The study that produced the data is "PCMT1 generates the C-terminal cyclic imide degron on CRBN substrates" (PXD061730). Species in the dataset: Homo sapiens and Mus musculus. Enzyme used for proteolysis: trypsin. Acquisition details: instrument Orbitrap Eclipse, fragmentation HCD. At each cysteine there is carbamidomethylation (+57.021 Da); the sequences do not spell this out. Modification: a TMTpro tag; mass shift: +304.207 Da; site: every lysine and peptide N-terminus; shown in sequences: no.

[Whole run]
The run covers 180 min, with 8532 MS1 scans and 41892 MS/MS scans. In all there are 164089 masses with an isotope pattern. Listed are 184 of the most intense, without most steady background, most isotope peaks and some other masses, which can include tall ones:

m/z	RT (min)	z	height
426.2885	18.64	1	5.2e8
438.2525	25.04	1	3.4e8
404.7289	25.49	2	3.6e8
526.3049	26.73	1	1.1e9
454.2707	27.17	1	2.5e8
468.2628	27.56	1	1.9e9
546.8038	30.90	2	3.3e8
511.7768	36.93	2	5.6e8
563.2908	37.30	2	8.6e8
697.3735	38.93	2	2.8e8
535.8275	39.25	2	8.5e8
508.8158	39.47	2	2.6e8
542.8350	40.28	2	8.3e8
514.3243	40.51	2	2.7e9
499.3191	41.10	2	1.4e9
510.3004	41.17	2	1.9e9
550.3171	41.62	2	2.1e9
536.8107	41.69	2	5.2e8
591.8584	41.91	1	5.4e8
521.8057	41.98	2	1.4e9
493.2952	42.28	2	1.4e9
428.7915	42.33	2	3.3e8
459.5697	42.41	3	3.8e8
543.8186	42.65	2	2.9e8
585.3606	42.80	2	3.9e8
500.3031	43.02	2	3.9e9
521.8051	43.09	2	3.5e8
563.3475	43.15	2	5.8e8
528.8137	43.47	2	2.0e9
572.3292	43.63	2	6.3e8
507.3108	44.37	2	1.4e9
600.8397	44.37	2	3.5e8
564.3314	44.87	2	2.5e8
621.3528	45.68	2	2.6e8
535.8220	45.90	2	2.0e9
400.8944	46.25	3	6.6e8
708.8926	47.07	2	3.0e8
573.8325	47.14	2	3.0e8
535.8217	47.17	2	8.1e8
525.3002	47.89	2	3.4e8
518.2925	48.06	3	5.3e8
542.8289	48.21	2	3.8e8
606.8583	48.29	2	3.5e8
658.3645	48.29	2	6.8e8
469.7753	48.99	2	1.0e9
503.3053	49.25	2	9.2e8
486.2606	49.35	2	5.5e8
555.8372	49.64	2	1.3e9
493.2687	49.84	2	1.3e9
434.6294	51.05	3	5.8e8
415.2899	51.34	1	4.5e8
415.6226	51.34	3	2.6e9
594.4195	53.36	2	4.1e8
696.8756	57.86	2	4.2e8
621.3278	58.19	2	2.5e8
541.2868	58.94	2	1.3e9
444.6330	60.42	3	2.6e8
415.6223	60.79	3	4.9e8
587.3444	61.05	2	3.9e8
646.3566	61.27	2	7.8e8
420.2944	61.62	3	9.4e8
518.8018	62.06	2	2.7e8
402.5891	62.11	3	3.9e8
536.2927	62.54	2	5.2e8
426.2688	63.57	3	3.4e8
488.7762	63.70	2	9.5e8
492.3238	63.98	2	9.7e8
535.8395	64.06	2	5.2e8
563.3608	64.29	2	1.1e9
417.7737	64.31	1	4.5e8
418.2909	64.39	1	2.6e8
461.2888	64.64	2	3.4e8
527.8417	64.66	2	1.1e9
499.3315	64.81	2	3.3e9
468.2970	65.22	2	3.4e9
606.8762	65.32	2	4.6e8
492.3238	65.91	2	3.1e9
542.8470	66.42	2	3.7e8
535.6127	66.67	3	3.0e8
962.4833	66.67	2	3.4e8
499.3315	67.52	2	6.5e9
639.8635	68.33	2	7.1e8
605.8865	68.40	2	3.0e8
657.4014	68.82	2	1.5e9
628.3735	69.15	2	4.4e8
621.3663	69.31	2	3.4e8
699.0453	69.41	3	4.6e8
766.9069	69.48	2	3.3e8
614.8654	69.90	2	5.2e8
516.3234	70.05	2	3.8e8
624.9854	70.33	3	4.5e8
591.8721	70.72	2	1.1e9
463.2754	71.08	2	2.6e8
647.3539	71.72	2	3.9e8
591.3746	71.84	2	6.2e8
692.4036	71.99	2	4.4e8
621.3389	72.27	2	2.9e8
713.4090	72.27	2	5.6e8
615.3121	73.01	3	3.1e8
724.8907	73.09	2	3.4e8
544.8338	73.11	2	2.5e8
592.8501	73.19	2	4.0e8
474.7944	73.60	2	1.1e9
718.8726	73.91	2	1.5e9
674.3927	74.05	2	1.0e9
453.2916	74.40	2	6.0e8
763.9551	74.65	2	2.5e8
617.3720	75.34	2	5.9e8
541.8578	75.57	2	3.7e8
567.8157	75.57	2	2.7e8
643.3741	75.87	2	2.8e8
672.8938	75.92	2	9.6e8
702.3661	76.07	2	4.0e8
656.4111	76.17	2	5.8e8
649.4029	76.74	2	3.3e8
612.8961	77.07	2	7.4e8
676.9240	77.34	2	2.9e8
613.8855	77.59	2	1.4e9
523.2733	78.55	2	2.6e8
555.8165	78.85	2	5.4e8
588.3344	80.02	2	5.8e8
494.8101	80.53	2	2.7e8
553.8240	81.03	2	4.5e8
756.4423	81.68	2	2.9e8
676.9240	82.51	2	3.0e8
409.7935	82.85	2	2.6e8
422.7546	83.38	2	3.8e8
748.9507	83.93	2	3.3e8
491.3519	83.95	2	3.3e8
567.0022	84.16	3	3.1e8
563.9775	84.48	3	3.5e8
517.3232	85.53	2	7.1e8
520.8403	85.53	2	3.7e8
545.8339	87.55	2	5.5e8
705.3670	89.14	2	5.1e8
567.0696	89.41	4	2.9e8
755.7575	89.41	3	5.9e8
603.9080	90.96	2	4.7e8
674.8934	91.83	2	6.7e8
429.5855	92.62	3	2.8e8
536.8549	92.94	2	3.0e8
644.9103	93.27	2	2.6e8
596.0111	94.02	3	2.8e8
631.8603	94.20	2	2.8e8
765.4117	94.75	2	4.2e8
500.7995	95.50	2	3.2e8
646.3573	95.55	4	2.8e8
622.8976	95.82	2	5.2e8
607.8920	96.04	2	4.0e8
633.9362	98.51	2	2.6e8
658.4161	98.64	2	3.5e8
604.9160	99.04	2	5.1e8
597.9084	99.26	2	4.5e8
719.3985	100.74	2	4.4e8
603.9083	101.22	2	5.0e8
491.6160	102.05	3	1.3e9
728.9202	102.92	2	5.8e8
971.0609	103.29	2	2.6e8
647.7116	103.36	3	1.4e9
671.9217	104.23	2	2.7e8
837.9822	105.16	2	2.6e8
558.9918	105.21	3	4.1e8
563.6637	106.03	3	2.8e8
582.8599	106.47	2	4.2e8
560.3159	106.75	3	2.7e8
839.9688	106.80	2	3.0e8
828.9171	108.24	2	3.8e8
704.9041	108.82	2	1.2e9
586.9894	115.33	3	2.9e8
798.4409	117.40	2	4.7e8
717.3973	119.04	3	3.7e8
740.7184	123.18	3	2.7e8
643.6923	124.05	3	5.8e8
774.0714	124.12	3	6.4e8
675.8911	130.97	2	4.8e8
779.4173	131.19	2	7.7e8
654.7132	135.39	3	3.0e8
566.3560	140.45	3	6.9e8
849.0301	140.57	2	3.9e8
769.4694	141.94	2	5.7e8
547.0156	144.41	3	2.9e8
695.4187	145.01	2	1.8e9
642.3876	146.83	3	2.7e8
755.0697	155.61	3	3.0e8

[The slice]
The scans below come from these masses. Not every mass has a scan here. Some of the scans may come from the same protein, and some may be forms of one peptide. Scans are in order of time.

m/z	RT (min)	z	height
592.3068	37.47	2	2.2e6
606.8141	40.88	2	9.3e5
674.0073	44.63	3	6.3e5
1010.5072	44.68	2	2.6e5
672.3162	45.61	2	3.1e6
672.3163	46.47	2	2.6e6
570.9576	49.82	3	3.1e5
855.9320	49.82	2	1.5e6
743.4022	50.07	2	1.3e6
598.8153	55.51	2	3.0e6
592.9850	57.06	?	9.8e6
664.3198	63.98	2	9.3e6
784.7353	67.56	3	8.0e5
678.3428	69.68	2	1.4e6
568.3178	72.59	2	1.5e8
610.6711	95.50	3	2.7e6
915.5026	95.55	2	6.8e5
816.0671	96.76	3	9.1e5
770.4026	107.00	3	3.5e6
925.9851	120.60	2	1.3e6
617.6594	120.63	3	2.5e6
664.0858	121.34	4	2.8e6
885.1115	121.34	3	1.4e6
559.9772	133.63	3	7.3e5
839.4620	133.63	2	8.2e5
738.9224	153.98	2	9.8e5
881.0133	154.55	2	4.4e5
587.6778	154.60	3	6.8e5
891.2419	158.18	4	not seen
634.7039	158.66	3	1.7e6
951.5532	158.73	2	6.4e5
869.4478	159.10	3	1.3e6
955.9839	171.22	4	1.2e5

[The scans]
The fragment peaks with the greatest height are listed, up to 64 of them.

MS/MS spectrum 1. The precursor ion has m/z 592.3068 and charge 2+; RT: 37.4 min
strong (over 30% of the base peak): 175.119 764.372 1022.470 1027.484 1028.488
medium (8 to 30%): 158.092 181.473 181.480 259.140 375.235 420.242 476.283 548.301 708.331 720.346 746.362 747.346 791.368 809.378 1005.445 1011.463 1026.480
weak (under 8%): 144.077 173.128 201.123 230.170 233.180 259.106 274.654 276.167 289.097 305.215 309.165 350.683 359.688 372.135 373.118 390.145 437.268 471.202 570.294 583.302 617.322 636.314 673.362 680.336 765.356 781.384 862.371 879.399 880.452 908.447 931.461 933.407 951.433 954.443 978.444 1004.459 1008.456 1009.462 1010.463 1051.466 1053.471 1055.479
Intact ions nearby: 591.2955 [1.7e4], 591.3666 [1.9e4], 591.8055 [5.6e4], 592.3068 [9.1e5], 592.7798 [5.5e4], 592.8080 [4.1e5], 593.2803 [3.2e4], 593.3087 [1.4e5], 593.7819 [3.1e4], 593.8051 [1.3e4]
Labelled peaks:
- 175.119: y1
- 276.167: y2
- 375.235: y3
- 476.283: y4
- 636.314: y5
- 764.372: y6
- 420.242: b1
- 548.301: b2
- 708.331: b3
- 809.378: b4
- 908.447: b5
- 158.092: y1-NH3
- 259.140: y2-NH3
- 746.362: y6-H2O
- 747.346: y6-NH3
- 791.368: b4-H2O
- 680.336: a3
- 781.384: a4
- 880.452: a5
- 583.302: prec-H2O^2
- 173.128: internal TV-CO
- 201.123: internal TV
- 289.097: internal QC
- 372.135: internal QCT-H2O
- 390.145: internal QCT
- 305.215: whole tag
Proposed sequence: DQCTVTR
ID confidence: firm, 99%
Protein: Lysosomal cobalamin transport escort protein LMBD1 (Lmbrd1, Q8K0B2)

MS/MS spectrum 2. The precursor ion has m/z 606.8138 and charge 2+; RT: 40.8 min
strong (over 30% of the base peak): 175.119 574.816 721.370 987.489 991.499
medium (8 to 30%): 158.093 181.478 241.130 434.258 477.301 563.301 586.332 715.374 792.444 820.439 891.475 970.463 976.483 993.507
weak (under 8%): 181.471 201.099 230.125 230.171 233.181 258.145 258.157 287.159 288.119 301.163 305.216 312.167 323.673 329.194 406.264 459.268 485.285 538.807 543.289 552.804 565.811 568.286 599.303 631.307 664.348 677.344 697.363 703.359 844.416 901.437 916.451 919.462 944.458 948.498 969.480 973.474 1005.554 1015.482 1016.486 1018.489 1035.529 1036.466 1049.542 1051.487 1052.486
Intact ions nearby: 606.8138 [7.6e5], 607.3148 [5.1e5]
Labelled peaks:
- 175.119: y1
- 434.258: b1
- 563.301: b2
- 664.348: b3
- 721.370: b4
- 820.439: b5
- 891.475: b6
- 158.093: y1-NH3
- 258.157: y2-CH4SO
- 329.194: y3-CH4SO
- 485.285: y5-CH4SO
- 586.332: y6-CH4SO
- 715.374: y7-CH4SO
- 703.359: b4-H2O
- 406.264: a1
- 792.444: a5
- 574.816: prec-CH4SO^2
- 258.145: internal TGV
- 288.119: internal ETG
- 305.216: whole tag
Proposed sequence: EETGVAM[+15.9949]R
ID confidence: firm, 99%
Protein: Protein-glutamine gamma-glutamyltransferase 2 (Tgm2, P21981)

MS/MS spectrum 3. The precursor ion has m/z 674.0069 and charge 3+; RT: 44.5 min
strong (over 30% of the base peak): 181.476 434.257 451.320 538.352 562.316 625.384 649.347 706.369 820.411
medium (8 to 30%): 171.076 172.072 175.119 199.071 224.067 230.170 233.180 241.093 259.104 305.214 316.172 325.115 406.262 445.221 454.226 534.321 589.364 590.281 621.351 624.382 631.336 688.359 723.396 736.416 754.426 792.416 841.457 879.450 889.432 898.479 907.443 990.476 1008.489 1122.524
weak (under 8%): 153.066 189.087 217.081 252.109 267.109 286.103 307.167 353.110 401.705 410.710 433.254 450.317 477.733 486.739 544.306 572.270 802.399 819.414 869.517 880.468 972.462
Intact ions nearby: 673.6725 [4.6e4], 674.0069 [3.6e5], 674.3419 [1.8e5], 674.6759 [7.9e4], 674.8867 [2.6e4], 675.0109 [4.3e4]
Labelled peaks:
- 451.320: y1
- 538.352: y2
- 625.384: y3
- 754.426: y4
- 841.457: y5
- 898.479: y6
- 434.257: b1
- 562.316: b2
- 649.347: b3
- 706.369: b4
- 820.411: b5
- 907.443: b6
- 1008.489: b7
- 1122.524: b8
- 736.416: y4-H2O
- 880.468: y6-H2O
- 544.306: b2-H2O
- 631.336: b3-H2O
- 688.359: b4-H2O
- 802.399: b5-H2O
- 889.432: b6-H2O
- 990.476: b7-H2O
- 406.262: a1
- 534.321: a2
- 621.351: a3
- 792.416: a5
- 879.450: a6
- 171.076: internal ST-H2O
- 172.072: internal GN
- 189.087: internal ST
- 199.071: internal SE-H2O
- 217.081: internal SE
- 241.093: internal SGN-H2O
- 259.104: internal SGN
- 305.214: whole tag
Proposed sequence: EQSGNSTNGSESSK
ID confidence: firm, 99%
Protein: Trans-acting transcription factor 1 (Sp1, G3X8Q0)

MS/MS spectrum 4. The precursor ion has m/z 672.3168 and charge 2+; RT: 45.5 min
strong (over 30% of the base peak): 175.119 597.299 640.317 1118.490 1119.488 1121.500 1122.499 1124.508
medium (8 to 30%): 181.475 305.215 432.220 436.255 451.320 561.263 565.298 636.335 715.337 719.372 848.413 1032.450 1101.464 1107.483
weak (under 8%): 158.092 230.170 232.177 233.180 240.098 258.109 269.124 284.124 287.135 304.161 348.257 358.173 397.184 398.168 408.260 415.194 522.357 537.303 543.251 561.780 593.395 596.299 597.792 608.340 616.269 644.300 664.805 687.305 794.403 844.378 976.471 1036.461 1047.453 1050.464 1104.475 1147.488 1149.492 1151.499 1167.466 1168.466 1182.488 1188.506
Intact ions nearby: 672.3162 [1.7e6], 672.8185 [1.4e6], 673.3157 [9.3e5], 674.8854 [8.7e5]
Labelled peaks:
- 175.119: y1
- 304.161: y2
- 432.220: y3
- 561.263: y4
- 436.255: b1
- 565.298: b2
- 636.335: b3
- 158.092: y1-NH3
- 287.135: y2-NH3
- 415.194: y3-NH3
- 543.251: y4-H2O
- 644.300: y5-CH4SO
- 715.337: y6-CH4SO
- 844.378: y7-CH4SO
- 719.372: b4-CH4SO
- 848.413: b5-CH4SO
- 976.471: b6-CH4SO
- 1151.499: b7-H2O
- 408.260: a1
- 537.303: a2
- 608.340: a3
- 640.317: prec-CH4SO^2
- 305.215: whole tag
Proposed sequence: MEAM[+15.9949]EQER
ID confidence: firm, 99%
Protein: Rabphilin-3A (Rph3a, P47708)

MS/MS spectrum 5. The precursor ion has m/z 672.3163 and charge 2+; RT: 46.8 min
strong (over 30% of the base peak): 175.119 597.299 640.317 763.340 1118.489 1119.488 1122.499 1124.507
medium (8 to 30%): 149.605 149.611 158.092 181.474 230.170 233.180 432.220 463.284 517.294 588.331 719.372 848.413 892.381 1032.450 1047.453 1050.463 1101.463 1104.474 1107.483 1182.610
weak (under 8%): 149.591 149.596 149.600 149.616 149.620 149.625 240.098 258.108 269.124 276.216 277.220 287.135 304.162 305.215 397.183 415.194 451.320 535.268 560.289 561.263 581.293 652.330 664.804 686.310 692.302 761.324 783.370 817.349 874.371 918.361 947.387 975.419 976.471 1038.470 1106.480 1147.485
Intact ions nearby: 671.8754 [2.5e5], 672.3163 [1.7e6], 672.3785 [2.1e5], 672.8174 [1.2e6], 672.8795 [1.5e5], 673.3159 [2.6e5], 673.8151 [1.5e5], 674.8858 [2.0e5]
The same precursor as scan 4. A modification may sit on another residue here, which would move the fragments between the two sites. Shared peaks include that scan's y1, y2, y3 and y4.
Labelled peaks:
- 175.119: y1
- 304.162: y2
- 432.220: y3
- 561.263: y4
- 692.302: y5
- 763.340: y6
- 892.381: y7
- 581.293: b2
- 652.330: b3
- 783.370: b4
- 158.092: y1-NH3
- 287.135: y2-NH3
- 415.194: y3-NH3
- 874.371: y7-H2O
- 517.294: b2-CH4SO
- 588.331: b3-CH4SO
- 719.372: b4-CH4SO
- 848.413: b5-CH4SO
- 976.471: b6-CH4SO
- 640.317: prec-CH4SO^2
- 305.215: whole tag
Proposed sequence: M[+15.9949]EAMEQER
ID confidence: firm, 99%
Protein: Rabphilin-3A (Rph3a, P47708)

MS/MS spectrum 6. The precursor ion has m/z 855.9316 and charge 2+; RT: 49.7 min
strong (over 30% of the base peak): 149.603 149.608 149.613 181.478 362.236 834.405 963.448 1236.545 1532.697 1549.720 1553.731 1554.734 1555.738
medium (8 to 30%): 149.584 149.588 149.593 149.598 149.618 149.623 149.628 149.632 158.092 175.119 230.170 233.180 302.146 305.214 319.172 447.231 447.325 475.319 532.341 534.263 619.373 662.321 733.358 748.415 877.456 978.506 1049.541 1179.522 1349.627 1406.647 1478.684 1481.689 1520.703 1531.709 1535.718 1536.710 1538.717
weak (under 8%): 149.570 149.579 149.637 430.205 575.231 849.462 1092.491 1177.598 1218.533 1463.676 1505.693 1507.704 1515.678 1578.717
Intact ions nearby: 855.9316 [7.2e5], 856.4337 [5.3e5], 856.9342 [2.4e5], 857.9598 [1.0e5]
Labelled peaks:
- 175.119: y1
- 319.172: y3
- 447.231: y4
- 534.263: y5
- 662.321: y6
- 733.358: y7
- 834.405: y8
- 963.448: y9
- 1092.491: y10
- 1179.522: y11
- 1236.545: y12
- 1349.627: y13
- 362.236: b1
- 475.319: b2
- 532.341: b3
- 619.373: b4
- 748.415: b5
- 877.456: b6
- 978.506: b7
- 1049.541: b8
- 1177.598: b9
- 158.092: y1-NH3
- 302.146: y3-NH3
- 430.205: y4-NH3
- 1218.533: y12-H2O
- 447.325: a2
- 849.462: a6
- 305.214: whole tag
Proposed sequence: GIGSEETAQSQGSR
ID confidence: firm, 99%
Protein: E3 ubiquitin-protein ligase HECW1 (Hecw1, Q8K4P8)

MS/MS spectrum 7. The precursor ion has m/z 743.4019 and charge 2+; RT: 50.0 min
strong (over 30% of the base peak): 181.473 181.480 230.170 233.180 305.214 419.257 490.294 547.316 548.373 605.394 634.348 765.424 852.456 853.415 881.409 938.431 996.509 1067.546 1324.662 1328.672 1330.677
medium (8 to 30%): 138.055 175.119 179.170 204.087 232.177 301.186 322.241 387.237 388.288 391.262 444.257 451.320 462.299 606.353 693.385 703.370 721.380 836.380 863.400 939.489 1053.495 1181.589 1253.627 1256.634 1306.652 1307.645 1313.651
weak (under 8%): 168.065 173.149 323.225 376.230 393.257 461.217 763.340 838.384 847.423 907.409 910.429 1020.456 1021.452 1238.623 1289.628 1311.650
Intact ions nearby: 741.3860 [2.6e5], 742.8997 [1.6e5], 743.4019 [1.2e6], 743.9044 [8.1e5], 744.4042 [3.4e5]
Labelled peaks:
- 451.320: y1
- 548.373: y2
- 605.394: y3
- 765.424: y4
- 852.456: y5
- 939.489: y6
- 996.509: y7
- 1067.546: y8
- 419.257: b1
- 490.294: b2
- 547.316: b3
- 634.348: b4
- 721.380: b5
- 881.409: b6
- 938.431: b7
- 703.370: b5-H2O
- 863.400: b6-H2O
- 391.262: a1
- 462.299: a2
- 606.353: a4
- 693.385: a5
- 853.415: a6
- 305.214: whole tag
Proposed sequence: NAGSSCGPK
ID confidence: firm, 99%
Protein: Cancer-related nucleoside-triphosphatase homolog (Ntpcr, Q9CQA9)

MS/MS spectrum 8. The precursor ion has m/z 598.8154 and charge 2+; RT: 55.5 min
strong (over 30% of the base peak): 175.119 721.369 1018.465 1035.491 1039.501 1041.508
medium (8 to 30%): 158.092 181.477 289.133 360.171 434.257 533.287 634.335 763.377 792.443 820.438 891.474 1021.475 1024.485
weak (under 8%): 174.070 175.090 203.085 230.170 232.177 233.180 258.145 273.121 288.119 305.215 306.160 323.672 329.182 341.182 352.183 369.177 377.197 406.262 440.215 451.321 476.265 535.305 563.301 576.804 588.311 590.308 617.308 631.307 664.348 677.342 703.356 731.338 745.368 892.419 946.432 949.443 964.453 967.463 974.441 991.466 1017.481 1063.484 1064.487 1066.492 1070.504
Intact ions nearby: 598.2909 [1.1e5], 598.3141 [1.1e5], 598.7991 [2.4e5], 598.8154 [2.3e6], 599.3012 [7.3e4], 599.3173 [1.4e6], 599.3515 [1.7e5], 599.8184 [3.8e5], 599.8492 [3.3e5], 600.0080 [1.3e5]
Relative to scan 2, this peptide measures about 16.00 Da lighter. Shared peaks include that scan's b1, b2, b3, b4, b5, b6 and y1.
Labelled peaks:
- 175.119: y1
- 306.160: y2
- 377.197: y3
- 476.265: y4
- 533.287: y5
- 634.335: y6
- 763.377: y7
- 434.257: b1
- 563.301: b2
- 664.348: b3
- 721.369: b4
- 820.438: b5
- 891.474: b6
- 158.092: y1-NH3
- 289.133: y2-NH3
- 360.171: y3-NH3
- 617.308: y6-NH3
- 745.368: y7-H2O
- 703.356: b4-H2O
- 406.262: a1
- 535.305: a2
- 792.443: a5
- 590.308: prec-NH3^2
- 175.090: internal AM-CO
- 203.085: internal AM
- 258.145: internal TGV
- 288.119: internal ETG
- 329.182: internal TGVA
- 305.215: whole tag
Proposed sequence: EETGVAMR
ID confidence: firm, 99%
Protein: Protein-glutamine gamma-glutamyltransferase 2 (Tgm2, P21981)

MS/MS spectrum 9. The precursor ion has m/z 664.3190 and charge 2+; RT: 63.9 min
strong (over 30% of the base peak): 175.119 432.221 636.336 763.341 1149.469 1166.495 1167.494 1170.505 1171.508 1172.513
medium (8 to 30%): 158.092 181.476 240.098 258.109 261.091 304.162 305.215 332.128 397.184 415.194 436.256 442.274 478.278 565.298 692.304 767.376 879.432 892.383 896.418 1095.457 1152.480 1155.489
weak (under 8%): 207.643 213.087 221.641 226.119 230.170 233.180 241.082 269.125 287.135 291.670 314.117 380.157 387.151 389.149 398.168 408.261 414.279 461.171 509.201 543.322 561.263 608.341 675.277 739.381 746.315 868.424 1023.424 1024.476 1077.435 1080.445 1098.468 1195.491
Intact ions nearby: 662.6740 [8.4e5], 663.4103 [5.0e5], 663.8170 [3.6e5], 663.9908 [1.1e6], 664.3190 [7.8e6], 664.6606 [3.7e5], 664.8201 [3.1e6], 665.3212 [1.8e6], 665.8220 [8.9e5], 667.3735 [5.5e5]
Relative to scan 5, this peptide measures about 15.99 Da lighter. Shared peaks include that scan's y1, y2, y3, y4, y5, y6 and y7. Moved by the same mass: that scan's b2 to 565.298, b3 to 636.336, b4 to 767.376.
Labelled peaks:
- 175.119: y1
- 304.162: y2
- 432.221: y3
- 561.263: y4
- 692.304: y5
- 763.341: y6
- 892.383: y7
- 436.256: b1
- 565.298: b2
- 636.336: b3
- 767.376: b4
- 896.418: b5
- 1024.476: b6
- 158.092: y1-NH3
- 287.135: y2-NH3
- 415.194: y3-NH3
- 675.277: y5-NH3
- 746.315: y6-NH3
- 408.261: a1
- 608.341: a3
- 739.381: a4
- 868.424: a5
- 314.117: internal EAM-H2O
- 332.128: internal EAM
- 387.151: internal EQE
- 389.149: internal MEQ
- 461.171: internal EAME
- 305.215: whole tag
Proposed sequence: MEAMEQER
ID confidence: firm, 99%
Protein: Rabphilin-3A (Rph3a, P47708)

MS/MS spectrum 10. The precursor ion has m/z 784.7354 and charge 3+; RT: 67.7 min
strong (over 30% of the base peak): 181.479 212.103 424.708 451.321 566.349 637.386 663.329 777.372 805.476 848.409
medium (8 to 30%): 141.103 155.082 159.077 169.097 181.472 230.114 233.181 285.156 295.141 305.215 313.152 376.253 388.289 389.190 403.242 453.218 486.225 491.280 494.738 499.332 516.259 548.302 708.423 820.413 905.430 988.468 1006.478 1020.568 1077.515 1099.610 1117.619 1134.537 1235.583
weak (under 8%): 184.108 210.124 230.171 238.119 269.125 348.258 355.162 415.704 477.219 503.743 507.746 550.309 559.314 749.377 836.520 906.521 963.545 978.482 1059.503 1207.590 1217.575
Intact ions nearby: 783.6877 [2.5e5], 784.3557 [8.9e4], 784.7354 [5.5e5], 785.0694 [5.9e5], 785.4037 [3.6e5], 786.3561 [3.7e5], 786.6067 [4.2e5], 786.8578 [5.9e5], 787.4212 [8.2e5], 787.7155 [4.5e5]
Labelled peaks:
- 451.321: y1
- 566.349: y2
- 637.386: y3
- 708.423: y4
- 805.476: y5
- 403.242: y5^2
- 906.521: y6
- 963.545: y7
- 1020.568: y8
- 1117.619: y9
- 559.314: y9^2
- 376.253: b1
- 491.280: b2
- 548.302: b3
- 663.329: b4
- 777.372: b5
- 848.409: b6
- 905.430: b7
- 1006.478: b8
- 1077.515: b9
- 1134.537: b10
- 1235.583: b11
- 1099.610: y9-H2O
- 550.309: y9-H2O^2
- 988.468: b8-H2O
- 1059.503: b9-H2O
- 1217.575: b11-H2O
- 348.258: a1
- 749.377: a5
- 820.413: a6
- 978.482: a8
- 1207.590: a11
- 141.103: internal PA-CO
- 155.082: internal PG
- 159.077: internal GT
- 169.097: internal PA
- 212.103: internal PGG
- 230.114: internal AGT
- 313.152: internal GTPG
- 355.162: internal PAAD
- 305.215: whole tag
Proposed sequence: ADGDNAGTAGTPGGTPAADK
ID confidence: firm, 99%
Protein: SWI/SNF-related matrix-associated actin-dependent regulator of chromatin subfamily D member 2 (Smarcd2, Q99JR8)

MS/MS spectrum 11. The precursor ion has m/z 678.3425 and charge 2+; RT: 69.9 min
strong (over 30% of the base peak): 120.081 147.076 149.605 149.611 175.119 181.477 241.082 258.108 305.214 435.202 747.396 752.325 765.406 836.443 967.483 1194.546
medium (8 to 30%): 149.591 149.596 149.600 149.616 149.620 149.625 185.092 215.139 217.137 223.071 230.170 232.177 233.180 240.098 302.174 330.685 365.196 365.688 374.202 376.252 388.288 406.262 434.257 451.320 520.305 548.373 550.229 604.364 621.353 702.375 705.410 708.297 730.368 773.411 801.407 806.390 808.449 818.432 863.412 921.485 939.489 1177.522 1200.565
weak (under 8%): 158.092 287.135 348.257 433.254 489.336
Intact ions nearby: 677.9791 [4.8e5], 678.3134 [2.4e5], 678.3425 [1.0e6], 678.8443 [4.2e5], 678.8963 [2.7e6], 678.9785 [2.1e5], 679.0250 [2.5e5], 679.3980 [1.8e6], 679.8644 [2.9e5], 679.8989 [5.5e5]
Labelled peaks:
- 175.119: y1
- 435.202: y3
- 550.229: y4
- 752.325: y6
- 376.252: b1
- 489.336: b2
- 604.364: b3
- 705.410: b4
- 921.485: b6
- 158.092: y1-NH3
- 287.135: y2-NH3
- 348.257: a1
- 305.214: whole tag
Proposed sequence: ALDTTDMER
ID confidence: firm, 99%
Protein: Transcription elongation factor SPT6 (Supt6h, Q62383)

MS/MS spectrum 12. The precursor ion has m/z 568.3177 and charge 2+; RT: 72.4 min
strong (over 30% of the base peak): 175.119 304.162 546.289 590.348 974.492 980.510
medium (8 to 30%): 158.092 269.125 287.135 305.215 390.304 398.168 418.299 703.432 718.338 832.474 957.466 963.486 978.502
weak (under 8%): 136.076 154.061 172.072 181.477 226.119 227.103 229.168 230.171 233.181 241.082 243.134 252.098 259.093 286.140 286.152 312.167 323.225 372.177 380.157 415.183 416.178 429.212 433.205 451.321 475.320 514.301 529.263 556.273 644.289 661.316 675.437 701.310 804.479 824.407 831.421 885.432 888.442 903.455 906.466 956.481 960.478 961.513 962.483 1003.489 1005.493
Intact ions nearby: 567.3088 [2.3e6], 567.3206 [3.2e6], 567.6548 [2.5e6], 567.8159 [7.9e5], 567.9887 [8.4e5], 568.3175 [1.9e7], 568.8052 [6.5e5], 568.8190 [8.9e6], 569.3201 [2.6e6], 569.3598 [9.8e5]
Labelled peaks:
- 175.119: y1
- 304.162: y2
- 433.205: y3
- 546.289: y4
- 661.316: y5
- 718.338: y6
- 418.299: b1
- 475.320: b2
- 590.348: b3
- 703.432: b4
- 832.474: b5
- 961.513: b6
- 158.092: y1-NH3
- 286.152: y2-H2O
- 287.135: y2-NH3
- 416.178: y3-NH3
- 529.263: y4-NH3
- 644.289: y5-NH3
- 701.310: y6-NH3
- 390.304: a1
- 675.437: a4
- 804.479: a5
- 241.082: internal EE-H2O
- 243.134: internal IE
- 259.093: internal EE
- 286.140: internal GDI
- 372.177: internal IEE
- 415.183: internal GDIE
- 305.215: whole tag
Proposed sequence: IGDIEER
ID confidence: fair, 75%
Competing matches: LGDLEER (speculative, 20%)
The sequence fits with Ile and with Leu.
Protein: Rabphilin-3A (Rph3a, P47708) (or a close relative)

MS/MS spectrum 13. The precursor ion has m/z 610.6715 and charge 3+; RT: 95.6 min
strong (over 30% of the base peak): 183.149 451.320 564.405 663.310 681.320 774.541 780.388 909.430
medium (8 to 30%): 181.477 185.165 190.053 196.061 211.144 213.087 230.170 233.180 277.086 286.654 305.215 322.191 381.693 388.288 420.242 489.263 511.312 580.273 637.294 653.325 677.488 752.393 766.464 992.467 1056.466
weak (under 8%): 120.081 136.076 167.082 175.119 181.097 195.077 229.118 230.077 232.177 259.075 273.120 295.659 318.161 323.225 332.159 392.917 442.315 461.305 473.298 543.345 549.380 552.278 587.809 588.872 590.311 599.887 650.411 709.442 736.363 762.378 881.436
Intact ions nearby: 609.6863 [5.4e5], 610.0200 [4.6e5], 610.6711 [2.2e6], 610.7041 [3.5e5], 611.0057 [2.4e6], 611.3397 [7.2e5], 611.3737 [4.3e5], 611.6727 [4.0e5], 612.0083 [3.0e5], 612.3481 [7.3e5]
Labelled peaks:
- 451.320: y1
- 564.405: y2
- 677.488: y3
- 774.541: y4
- 420.242: b1
- 580.273: b2
- 681.320: b3
- 780.388: b4
- 909.430: b5
- 1056.466: b6
- 663.310: b3-H2O
- 762.378: b4-H2O
- 992.467: b6-CH4SO
- 552.278: a2
- 653.325: a3
- 752.393: a4
- 881.436: a5
- 183.149: internal PI-CO
- 211.144: internal PI
- 229.118: internal VE
- 259.075: internal EM[+15.9949]-H2O
- 277.086: internal EM[+15.9949]
- 305.215: whole tag
Proposed sequence: DCTVEM[+15.9949]PILK
ID confidence: firm, 99%
Protein: C-terminal-binding protein 1 (Ctbp1, O88712) (or a close relative)

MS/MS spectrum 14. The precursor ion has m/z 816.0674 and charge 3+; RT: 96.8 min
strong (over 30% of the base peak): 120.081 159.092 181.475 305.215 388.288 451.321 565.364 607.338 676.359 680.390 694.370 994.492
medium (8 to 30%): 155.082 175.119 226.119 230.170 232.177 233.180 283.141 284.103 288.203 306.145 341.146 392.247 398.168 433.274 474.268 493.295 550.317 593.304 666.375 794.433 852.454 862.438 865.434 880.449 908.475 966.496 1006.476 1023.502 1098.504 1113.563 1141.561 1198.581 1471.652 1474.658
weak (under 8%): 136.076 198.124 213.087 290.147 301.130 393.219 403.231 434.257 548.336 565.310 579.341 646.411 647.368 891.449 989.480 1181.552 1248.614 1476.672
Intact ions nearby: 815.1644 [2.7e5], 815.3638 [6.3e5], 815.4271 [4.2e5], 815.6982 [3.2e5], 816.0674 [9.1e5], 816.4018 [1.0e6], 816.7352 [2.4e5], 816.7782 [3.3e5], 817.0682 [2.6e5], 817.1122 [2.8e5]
Labelled peaks:
- 451.321: y1
- 565.364: y2
- 680.390: y3
- 794.433: y4
- 908.475: y5
- 1023.502: y6
- 1248.614: y8
- 392.247: b1
- 493.295: b2
- 550.317: b3
- 607.338: b4
- 694.370: b5
- 880.449: b6
- 994.492: b7
- 1141.561: b8
- 1198.581: b9
- 548.336: y2-NH3
- 891.449: y5-NH3
- 1006.476: y6-NH3
- 676.359: b5-H2O
- 862.438: b6-H2O
- 1181.552: b9-NH3
- 579.341: a4
- 666.375: a5
- 852.454: a6
- 966.496: a7
- 1113.563: a8
- 155.082: internal GP
- 198.124: internal PQ-CO
- 226.119: internal PQ
- 283.141: internal GPQ
- 301.130: internal WN
- 341.146: internal PQD
- 398.168: internal GPQD
- 120.081: Imm-F
- 159.092: Imm-W
- 305.215: whole tag
Proposed sequence: STGGSWNFGPQDNNDNK
ID confidence: firm, 99%
Protein: Trinucleotide repeat-containing gene 6B protein (Tnrc6b, Q8BKI2)

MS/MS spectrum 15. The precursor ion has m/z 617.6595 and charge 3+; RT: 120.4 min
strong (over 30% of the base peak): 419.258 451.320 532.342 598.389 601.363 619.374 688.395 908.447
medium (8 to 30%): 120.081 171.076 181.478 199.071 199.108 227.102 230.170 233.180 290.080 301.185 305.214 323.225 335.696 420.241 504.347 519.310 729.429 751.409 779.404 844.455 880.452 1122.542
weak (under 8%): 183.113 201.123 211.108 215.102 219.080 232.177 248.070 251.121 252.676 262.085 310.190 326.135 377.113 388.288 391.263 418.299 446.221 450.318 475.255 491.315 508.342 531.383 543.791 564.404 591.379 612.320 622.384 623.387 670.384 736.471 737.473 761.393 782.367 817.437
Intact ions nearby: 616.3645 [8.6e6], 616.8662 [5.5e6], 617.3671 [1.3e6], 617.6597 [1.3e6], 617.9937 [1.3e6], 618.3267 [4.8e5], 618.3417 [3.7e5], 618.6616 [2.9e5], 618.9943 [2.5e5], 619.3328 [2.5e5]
Labelled peaks:
- 451.320: y1
- 598.389: y2
- 729.429: y3
- 844.455: y4
- 419.258: b1
- 532.342: b2
- 619.374: b3
- 779.404: b4
- 908.447: b5
- 1122.542: b7
- 601.363: b3-H2O
- 761.393: b4-H2O
- 391.263: a1
- 504.347: a2
- 591.379: a3
- 751.409: a4
- 880.452: a5
- 183.113: internal IS-H2O
- 201.123: internal IS
- 215.102: internal VD
- 248.070: internal SC
- 262.085: internal CE-CO
- 290.080: internal CE
- 377.113: internal SCE
- 120.081: Imm-F
- 305.214: whole tag
Proposed sequence: NISCEVDMFK
ID confidence: firm, 99%
Protein: Polyribonucleotide nucleotidyltransferase 1, mitochondrial (Pnpt1, Q8K1R3)

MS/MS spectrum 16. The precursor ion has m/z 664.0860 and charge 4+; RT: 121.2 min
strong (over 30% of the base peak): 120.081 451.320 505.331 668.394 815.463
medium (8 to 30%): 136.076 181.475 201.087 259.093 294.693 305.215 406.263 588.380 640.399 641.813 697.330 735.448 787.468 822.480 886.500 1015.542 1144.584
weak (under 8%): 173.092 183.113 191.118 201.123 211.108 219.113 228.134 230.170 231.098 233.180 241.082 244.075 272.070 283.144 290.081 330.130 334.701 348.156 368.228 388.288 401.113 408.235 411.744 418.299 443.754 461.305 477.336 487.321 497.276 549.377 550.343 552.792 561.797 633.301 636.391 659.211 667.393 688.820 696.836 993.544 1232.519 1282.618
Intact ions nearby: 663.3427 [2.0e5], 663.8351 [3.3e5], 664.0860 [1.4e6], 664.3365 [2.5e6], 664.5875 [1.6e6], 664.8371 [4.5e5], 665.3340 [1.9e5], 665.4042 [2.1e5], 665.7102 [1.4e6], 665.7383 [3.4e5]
Labelled peaks:
- 451.320: y1
- 588.380: y2
- 294.693: y2^2
- 735.448: y3
- 368.228: y3^2
- 822.480: y4
- 411.744: y4^2
- 993.544: y6
- 497.276: y6^2
- 561.797: y7^2
- 1282.618: y8
- 641.813: y8^2
- 406.263: b1
- 505.331: b2
- 668.394: b3
- 815.463: b4
- 886.500: b5
- 1015.542: b6
- 1144.584: b7
- 552.792: y7-H2O^2
- 633.301: y8-NH3^2
- 696.836: y9-H2O^2
- 697.330: y9-NH3^2
- 487.321: b2-H2O
- 477.336: a2
- 640.399: a3
- 787.468: a4
- 173.092: internal AE-CO
- 191.118: internal FA-CO
- 201.087: internal AE
- 219.113: internal FA
- 228.134: internal VQ
- 231.098: internal EE-CO
- 241.082: internal EE-H2O
- 259.093: internal EE
- 272.070: internal CE-H2O
- 290.081: internal CE
- 330.130: internal AEE
- 348.156: internal FAE
- 120.081: Imm-F
- 136.076: Imm-Y
- 305.215: whole tag
Proposed sequence: TVYFAEEVQCEGNSFHK
ID confidence: firm, 99%
Protein: Cysteine and glycine-rich protein 1 (Csrp1, P97315)

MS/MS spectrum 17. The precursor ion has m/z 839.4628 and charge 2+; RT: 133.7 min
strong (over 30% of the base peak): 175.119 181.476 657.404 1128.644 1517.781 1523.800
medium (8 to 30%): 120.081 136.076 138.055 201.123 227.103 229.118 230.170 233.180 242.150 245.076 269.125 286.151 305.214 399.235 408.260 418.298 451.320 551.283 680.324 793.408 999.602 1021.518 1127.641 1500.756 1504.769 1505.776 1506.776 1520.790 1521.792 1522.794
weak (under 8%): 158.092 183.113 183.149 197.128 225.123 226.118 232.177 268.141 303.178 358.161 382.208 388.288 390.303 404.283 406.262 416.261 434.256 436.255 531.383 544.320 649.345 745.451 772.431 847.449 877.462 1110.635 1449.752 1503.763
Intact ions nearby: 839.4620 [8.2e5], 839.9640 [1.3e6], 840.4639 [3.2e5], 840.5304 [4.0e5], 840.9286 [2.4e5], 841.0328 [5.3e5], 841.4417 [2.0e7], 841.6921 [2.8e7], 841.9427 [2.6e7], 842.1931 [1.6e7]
Labelled peaks:
- 175.119: y1
- 303.178: y2
- 416.261: y3
- 544.320: y4
- 657.404: y5
- 772.431: y6
- 1127.641: y9
- 436.255: b1
- 551.283: b2
- 680.324: b3
- 793.408: b4
- 1021.518: b6
- 158.092: y1-NH3
- 286.151: y2-NH3
- 399.235: y3-NH3
- 434.256: y7-H2O^2
- 408.260: a1
- 358.161: internal DEL
- 305.214: whole tag
Proposed sequence: MDELLDLQLQR
ID confidence: firm, 99%
Protein: Pleckstrin homology domain-containing family A member 6 (Plekha6, Q7TQG1)

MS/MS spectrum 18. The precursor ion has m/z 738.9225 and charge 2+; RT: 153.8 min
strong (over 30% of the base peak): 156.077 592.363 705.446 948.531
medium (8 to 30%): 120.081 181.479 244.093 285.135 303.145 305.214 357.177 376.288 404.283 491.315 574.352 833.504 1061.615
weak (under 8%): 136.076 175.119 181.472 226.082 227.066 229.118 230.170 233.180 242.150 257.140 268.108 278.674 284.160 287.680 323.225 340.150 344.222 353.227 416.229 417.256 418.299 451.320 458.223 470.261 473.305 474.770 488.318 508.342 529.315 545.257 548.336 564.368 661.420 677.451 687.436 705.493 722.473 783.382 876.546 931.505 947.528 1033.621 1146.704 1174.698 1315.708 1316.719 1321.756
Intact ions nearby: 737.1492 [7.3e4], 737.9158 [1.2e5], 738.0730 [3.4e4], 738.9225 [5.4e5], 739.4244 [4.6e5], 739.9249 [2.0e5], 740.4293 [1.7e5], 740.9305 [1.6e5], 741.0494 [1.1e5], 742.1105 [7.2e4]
Labelled peaks:
- 156.077: y1
- 303.145: y2
- 416.229: y3
- 529.315: y4
- 404.283: b1
- 491.315: b2
- 592.363: b3
- 705.446: b4
- 833.504: b5
- 948.531: b6
- 1061.615: b7
- 1174.698: b8
- 1321.756: b9
- 285.135: y2-H2O
- 473.305: b2-H2O
- 574.352: b3-H2O
- 687.436: b4-H2O
- 931.505: b6-NH3
- 376.288: a1
- 564.368: a3
- 677.451: a4
- 1033.621: a7
- 1146.704: a8
- 229.118: internal DL
- 242.150: internal LQ
- 244.093: internal QD
- 357.177: internal LQD
- 458.223: internal TLQD
- 470.261: internal LQDL
- 120.081: Imm-F
- 305.214: whole tag
Proposed sequence: VSTLQDLLFH
ID confidence: firm, 99%
Protein: C-terminal-binding protein 1 (Ctbp1, O88712)

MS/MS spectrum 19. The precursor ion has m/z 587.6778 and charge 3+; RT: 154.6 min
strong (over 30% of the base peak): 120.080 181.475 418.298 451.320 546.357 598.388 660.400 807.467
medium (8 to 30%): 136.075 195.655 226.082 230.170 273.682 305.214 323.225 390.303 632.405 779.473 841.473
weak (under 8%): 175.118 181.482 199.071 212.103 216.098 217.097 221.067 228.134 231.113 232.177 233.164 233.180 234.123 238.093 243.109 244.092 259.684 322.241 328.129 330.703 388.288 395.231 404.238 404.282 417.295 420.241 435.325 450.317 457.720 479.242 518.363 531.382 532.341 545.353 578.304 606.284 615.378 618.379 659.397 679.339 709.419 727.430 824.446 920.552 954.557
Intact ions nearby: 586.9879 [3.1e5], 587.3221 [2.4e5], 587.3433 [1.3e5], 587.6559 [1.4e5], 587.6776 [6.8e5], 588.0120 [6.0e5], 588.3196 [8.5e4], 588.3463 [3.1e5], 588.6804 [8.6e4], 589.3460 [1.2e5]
Labelled peaks:
- 451.320: y1
- 598.388: y2
- 727.430: y3
- 841.473: y4
- 954.557: y5
- 418.298: b1
- 546.357: b2
- 660.400: b3
- 807.467: b4
- 920.552: b5
- 709.419: y3-H2O
- 824.446: y4-NH3
- 390.303: a1
- 518.363: a2
- 632.405: a3
- 779.473: a4
- 216.098: internal NE-CO
- 226.082: internal NE-H2O
- 228.134: internal LN
- 243.109: internal QN
- 244.092: internal NE
- 120.080: Imm-F
- 305.214: whole tag
Proposed sequence: IQNFLNEFK
ID confidence: firm, 99%
Protein: Uncharacterized protein CXorf38 homolog (Q8C5K5) (or a close relative)

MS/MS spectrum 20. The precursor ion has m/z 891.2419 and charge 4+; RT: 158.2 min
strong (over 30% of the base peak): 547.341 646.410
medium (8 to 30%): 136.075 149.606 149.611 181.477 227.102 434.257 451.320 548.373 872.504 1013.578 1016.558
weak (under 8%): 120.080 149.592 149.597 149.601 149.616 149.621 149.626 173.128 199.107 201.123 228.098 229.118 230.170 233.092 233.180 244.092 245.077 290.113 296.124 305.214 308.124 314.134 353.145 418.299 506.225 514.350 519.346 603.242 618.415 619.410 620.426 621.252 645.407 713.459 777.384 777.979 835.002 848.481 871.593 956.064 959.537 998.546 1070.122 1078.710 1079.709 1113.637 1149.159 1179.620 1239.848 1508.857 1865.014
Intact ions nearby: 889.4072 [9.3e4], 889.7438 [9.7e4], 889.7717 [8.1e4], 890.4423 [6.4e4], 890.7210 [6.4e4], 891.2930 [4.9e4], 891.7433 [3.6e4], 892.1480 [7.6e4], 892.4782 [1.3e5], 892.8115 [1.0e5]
Labelled peaks:
- 451.320: y1
- 548.373: y2
- 871.593: y5
- 514.350: y6^2
- 1239.848: y8
- 620.426: y8^2
- 713.459: y10^2
- 777.979: y11^2
- 835.002: y12^2
- 1013.578: y15^2
- 1070.122: y16^2
- 434.257: b1
- 120.080: Imm-F
- 305.214: whole tag
Proposed sequence: ETLPDSGFSANIEDINEADLVRPLLPK
ID confidence: good, 90%
Protein: Protein SON (SON, P18583, Homo sapiens)

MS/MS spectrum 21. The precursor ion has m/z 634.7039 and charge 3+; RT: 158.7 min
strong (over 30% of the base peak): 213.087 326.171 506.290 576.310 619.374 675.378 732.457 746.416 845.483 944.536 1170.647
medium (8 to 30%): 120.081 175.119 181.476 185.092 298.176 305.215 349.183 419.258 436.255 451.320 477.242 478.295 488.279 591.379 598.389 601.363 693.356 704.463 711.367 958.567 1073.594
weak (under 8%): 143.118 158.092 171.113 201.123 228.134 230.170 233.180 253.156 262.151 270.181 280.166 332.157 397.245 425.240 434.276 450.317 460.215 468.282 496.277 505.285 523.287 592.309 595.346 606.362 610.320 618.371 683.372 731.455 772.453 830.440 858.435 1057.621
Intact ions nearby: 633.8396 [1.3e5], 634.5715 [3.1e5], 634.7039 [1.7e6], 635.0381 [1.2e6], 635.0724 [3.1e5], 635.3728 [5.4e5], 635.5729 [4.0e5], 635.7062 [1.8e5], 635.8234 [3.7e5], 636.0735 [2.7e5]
Labelled peaks:
- 175.119: y1
- 262.151: y2
- 349.183: y3
- 477.242: y4
- 576.310: y5
- 675.378: y6
- 746.416: y7
- 845.483: y8
- 958.567: y9
- 1073.594: y10
- 1170.647: y11
- 419.258: b1
- 506.290: b2
- 619.374: b3
- 732.457: b4
- 944.536: b6
- 1057.621: b7
- 158.092: y1-NH3
- 332.157: y3-NH3
- 460.215: y4-NH3
- 488.279: b2-H2O
- 601.363: b3-H2O
- 478.295: a2
- 591.379: a3
- 704.463: a4
- 143.118: internal VA-CO
- 171.113: internal VA
- 185.092: internal PD-CO
- 201.123: internal SL
- 213.087: internal PD
- 228.134: internal VQ
- 270.181: internal VAV
- 326.171: internal LPD
- 425.240: internal PDIV
- 496.277: internal PDIVA
- 595.346: internal PDIVAV
- 305.215: whole tag
Proposed sequence: NSLLPDIVAVVQSSR
ID confidence: firm, 99%
Protein: Cancer-related nucleoside-triphosphatase homolog (Ntpcr, Q9CQA9)

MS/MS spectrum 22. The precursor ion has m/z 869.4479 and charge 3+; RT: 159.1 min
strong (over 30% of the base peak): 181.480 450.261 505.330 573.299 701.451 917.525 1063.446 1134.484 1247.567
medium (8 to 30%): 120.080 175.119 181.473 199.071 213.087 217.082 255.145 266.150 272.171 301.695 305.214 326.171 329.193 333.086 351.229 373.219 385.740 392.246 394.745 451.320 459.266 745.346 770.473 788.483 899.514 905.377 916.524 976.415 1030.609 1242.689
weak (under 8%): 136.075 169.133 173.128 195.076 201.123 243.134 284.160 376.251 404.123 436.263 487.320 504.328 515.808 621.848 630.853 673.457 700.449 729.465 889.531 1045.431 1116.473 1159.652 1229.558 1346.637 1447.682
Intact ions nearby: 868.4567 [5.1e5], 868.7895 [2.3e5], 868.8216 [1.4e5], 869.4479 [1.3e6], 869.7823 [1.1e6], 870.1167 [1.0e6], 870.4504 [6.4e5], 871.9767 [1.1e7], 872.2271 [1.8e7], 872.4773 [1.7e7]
Labelled peaks:
- 175.119: y1
- 272.171: y2
- 373.219: y3
- 573.299: y5
- 745.346: y7
- 905.377: y8
- 976.415: y9
- 1063.446: y10
- 1134.484: y11
- 1247.567: y12
- 1346.637: y13
- 1447.682: y14
- 392.246: b1
- 505.330: b2
- 701.451: b4
- 788.483: b5
- 917.525: b6
- 1030.609: b7
- 1159.652: b8
- 255.145: y2-NH3
- 1045.431: y10-H2O
- 1116.473: y11-H2O
- 1229.558: y12-H2O
- 487.320: b2-H2O
- 770.473: b5-H2O
- 899.514: b6-H2O
- 1242.689: b9-H2O
- 673.457: a4
- 889.531: a6
- 173.128: internal TV-CO
- 199.071: internal SE-H2O
- 201.123: internal TV
- 217.082: internal SE
- 243.134: internal EL
- 266.150: internal PVS-H2O
- 284.160: internal PVS
- 333.086: internal CGD
- 404.123: internal ACGD
- 305.214: whole tag
Proposed sequence: SLPVSELETVIASACGDAETPR
ID confidence: firm, 99%
Protein: E3 ubiquitin-protein ligase HECW1 (Hecw1, Q8K4P8)

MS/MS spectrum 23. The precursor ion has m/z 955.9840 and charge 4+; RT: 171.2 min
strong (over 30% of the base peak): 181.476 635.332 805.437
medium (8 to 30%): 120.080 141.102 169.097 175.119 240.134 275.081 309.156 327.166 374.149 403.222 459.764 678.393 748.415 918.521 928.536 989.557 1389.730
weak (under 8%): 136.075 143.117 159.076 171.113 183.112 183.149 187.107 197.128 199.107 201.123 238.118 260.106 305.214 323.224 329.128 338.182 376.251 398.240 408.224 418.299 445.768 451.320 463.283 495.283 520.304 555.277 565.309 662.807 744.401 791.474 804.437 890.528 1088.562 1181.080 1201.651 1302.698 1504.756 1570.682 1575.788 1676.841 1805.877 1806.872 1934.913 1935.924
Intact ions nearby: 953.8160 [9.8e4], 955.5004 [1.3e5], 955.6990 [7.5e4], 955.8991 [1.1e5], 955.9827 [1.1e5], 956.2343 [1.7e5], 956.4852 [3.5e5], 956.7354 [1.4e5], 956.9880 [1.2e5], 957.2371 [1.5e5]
Labelled peaks:
- 175.119: y1
- 338.182: y2
- 565.309: y4
- 678.393: y5
- 791.474: y6
- 928.536: y7
- 1088.562: y8
- 1201.651: y9
- 1302.698: y10
- 1389.730: y11
- 1504.756: y12
- 1575.788: y13
- 1676.841: y14
- 1805.877: y15
- 1934.913: y16
- 463.283: b2
- 520.304: b3
- 635.332: b4
- 748.415: b5
- 805.437: b6
- 918.521: b7
- 989.557: b8
- 890.528: a7
- 141.102: internal PA-CO
- 143.117: internal LG-CO
- 159.076: internal AS
- 169.097: internal PA
- 171.113: internal LG
- 187.107: internal SV
- 197.128: internal VP
- 240.134: internal PAA
- 260.106: internal VC
- 275.081: internal CN
- 327.166: internal PAAS
- 374.149: internal VCN
- 555.277: internal PAASVE
- 136.075: Imm-Y
- 305.214: whole tag
- 1806.872: y15 isotope
- 1935.924: y16 isotope
Proposed sequence: SAGDLGIAVCNVPAASVEETADSTLCHILNLYR
ID confidence: firm, 99%
Protein: C-terminal-binding protein 1 (Ctbp1, O88712)

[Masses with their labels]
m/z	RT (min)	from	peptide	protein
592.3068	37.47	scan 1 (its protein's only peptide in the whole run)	DQCTVTR	Lmbrd1 (rests on one peptide)
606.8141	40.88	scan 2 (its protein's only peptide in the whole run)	EETGVAM[+15.9949]R	Tgm2 (rests on one peptide)
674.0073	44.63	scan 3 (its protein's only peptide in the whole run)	EQSGNSTNGSESSK	Sp1 (rests on one peptide)
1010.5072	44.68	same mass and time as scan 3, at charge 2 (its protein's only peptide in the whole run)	EQSGNSTNGSESSK	Sp1 (rests on one peptide)
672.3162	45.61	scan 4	MEAM[+15.9949]EQER	Rph3a
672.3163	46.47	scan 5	M[+15.9949]EAMEQER	Rph3a
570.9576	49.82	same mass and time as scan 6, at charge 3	GIGSEETAQSQGSR	Hecw1
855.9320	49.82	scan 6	GIGSEETAQSQGSR	Hecw1
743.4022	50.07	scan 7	NAGSSCGPK	Ntpcr
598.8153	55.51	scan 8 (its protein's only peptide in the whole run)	EETGVAMR	Tgm2 (rests on one peptide)
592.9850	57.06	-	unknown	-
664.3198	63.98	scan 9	MEAMEQER	Rph3a
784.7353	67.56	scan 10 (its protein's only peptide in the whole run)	ADGDNAGTAGTPGGTPAADK	Smarcd2 (rests on one peptide)
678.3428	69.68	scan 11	ALDTTDMER	Supt6h
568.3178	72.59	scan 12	IGDIEER (I or L uncertain)	Rph3a (or a close relative)
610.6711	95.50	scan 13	DCTVEM[+15.9949]PILK	Ctbp1 (or a close relative)
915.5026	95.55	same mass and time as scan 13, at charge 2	DCTVEM[+15.9949]PILK	Ctbp1 (or a close relative)
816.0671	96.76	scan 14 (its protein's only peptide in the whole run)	STGGSWNFGPQDNNDNK	Tnrc6b (rests on one peptide)
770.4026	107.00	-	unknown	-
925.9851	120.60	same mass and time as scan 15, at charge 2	NISCEVDMFK	Pnpt1
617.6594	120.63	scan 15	NISCEVDMFK	Pnpt1
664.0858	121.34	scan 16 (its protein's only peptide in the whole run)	TVYFAEEVQCEGNSFHK	Csrp1 (rests on one peptide)
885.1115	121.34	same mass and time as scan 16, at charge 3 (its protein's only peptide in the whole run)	TVYFAEEVQCEGNSFHK	Csrp1 (rests on one peptide)
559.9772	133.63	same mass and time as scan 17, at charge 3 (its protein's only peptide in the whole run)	MDELLDLQLQR	Plekha6 (rests on one peptide)
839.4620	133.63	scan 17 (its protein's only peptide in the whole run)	MDELLDLQLQR	Plekha6 (rests on one peptide)
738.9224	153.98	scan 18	VSTLQDLLFH	Ctbp1
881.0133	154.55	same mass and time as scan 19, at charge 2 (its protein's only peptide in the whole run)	IQNFLNEFK	Uncharacterized protein CXorf38 homolog (Q8C5K5) (or a close relative) (rests on one peptide)
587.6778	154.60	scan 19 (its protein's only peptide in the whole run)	IQNFLNEFK	Uncharacterized protein CXorf38 homolog (Q8C5K5) (or a close relative) (rests on one peptide)
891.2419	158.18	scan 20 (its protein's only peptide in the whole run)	ETLPDSGFSANIEDINEADLVRPLLPK	SON (rests on one peptide)
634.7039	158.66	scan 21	NSLLPDIVAVVQSSR	Ntpcr
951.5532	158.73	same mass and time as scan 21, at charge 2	NSLLPDIVAVVQSSR	Ntpcr
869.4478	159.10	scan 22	SLPVSELETVIASACGDAETPR	Hecw1
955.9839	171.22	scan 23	SAGDLGIAVCNVPAASVEETADSTLCHILNLYR	Ctbp1

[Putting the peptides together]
- Scans 4, 5, 9 and 12: 2 peptides of Rabphilin-3A (Rph3a, P47708). These scans cover residues 64-71 and 532-538 of its 681 residues. 1 of the peptides could also come from a close relative.
- Scans 6 and 22: 2 peptides of E3 ubiquitin-protein ligase HECW1 (Hecw1, Q8K4P8). These scans cover residues 189-202 and 537-558 of its 1604 residues.
- Scans 7 and 21: 2 peptides of Cancer-related nucleoside-triphosphatase homolog (Ntpcr, Q9CQA9). These scans cover residues 98-106 and 175-189 of its 190 residues.
- Scans 13, 18 and 23: 3 peptides of C-terminal-binding protein 1 (Ctbp1, O88712). These scans cover residues 37-46, 109-141 and 220-229 of its 441 residues. 1 of the peptides could also come from a close relative.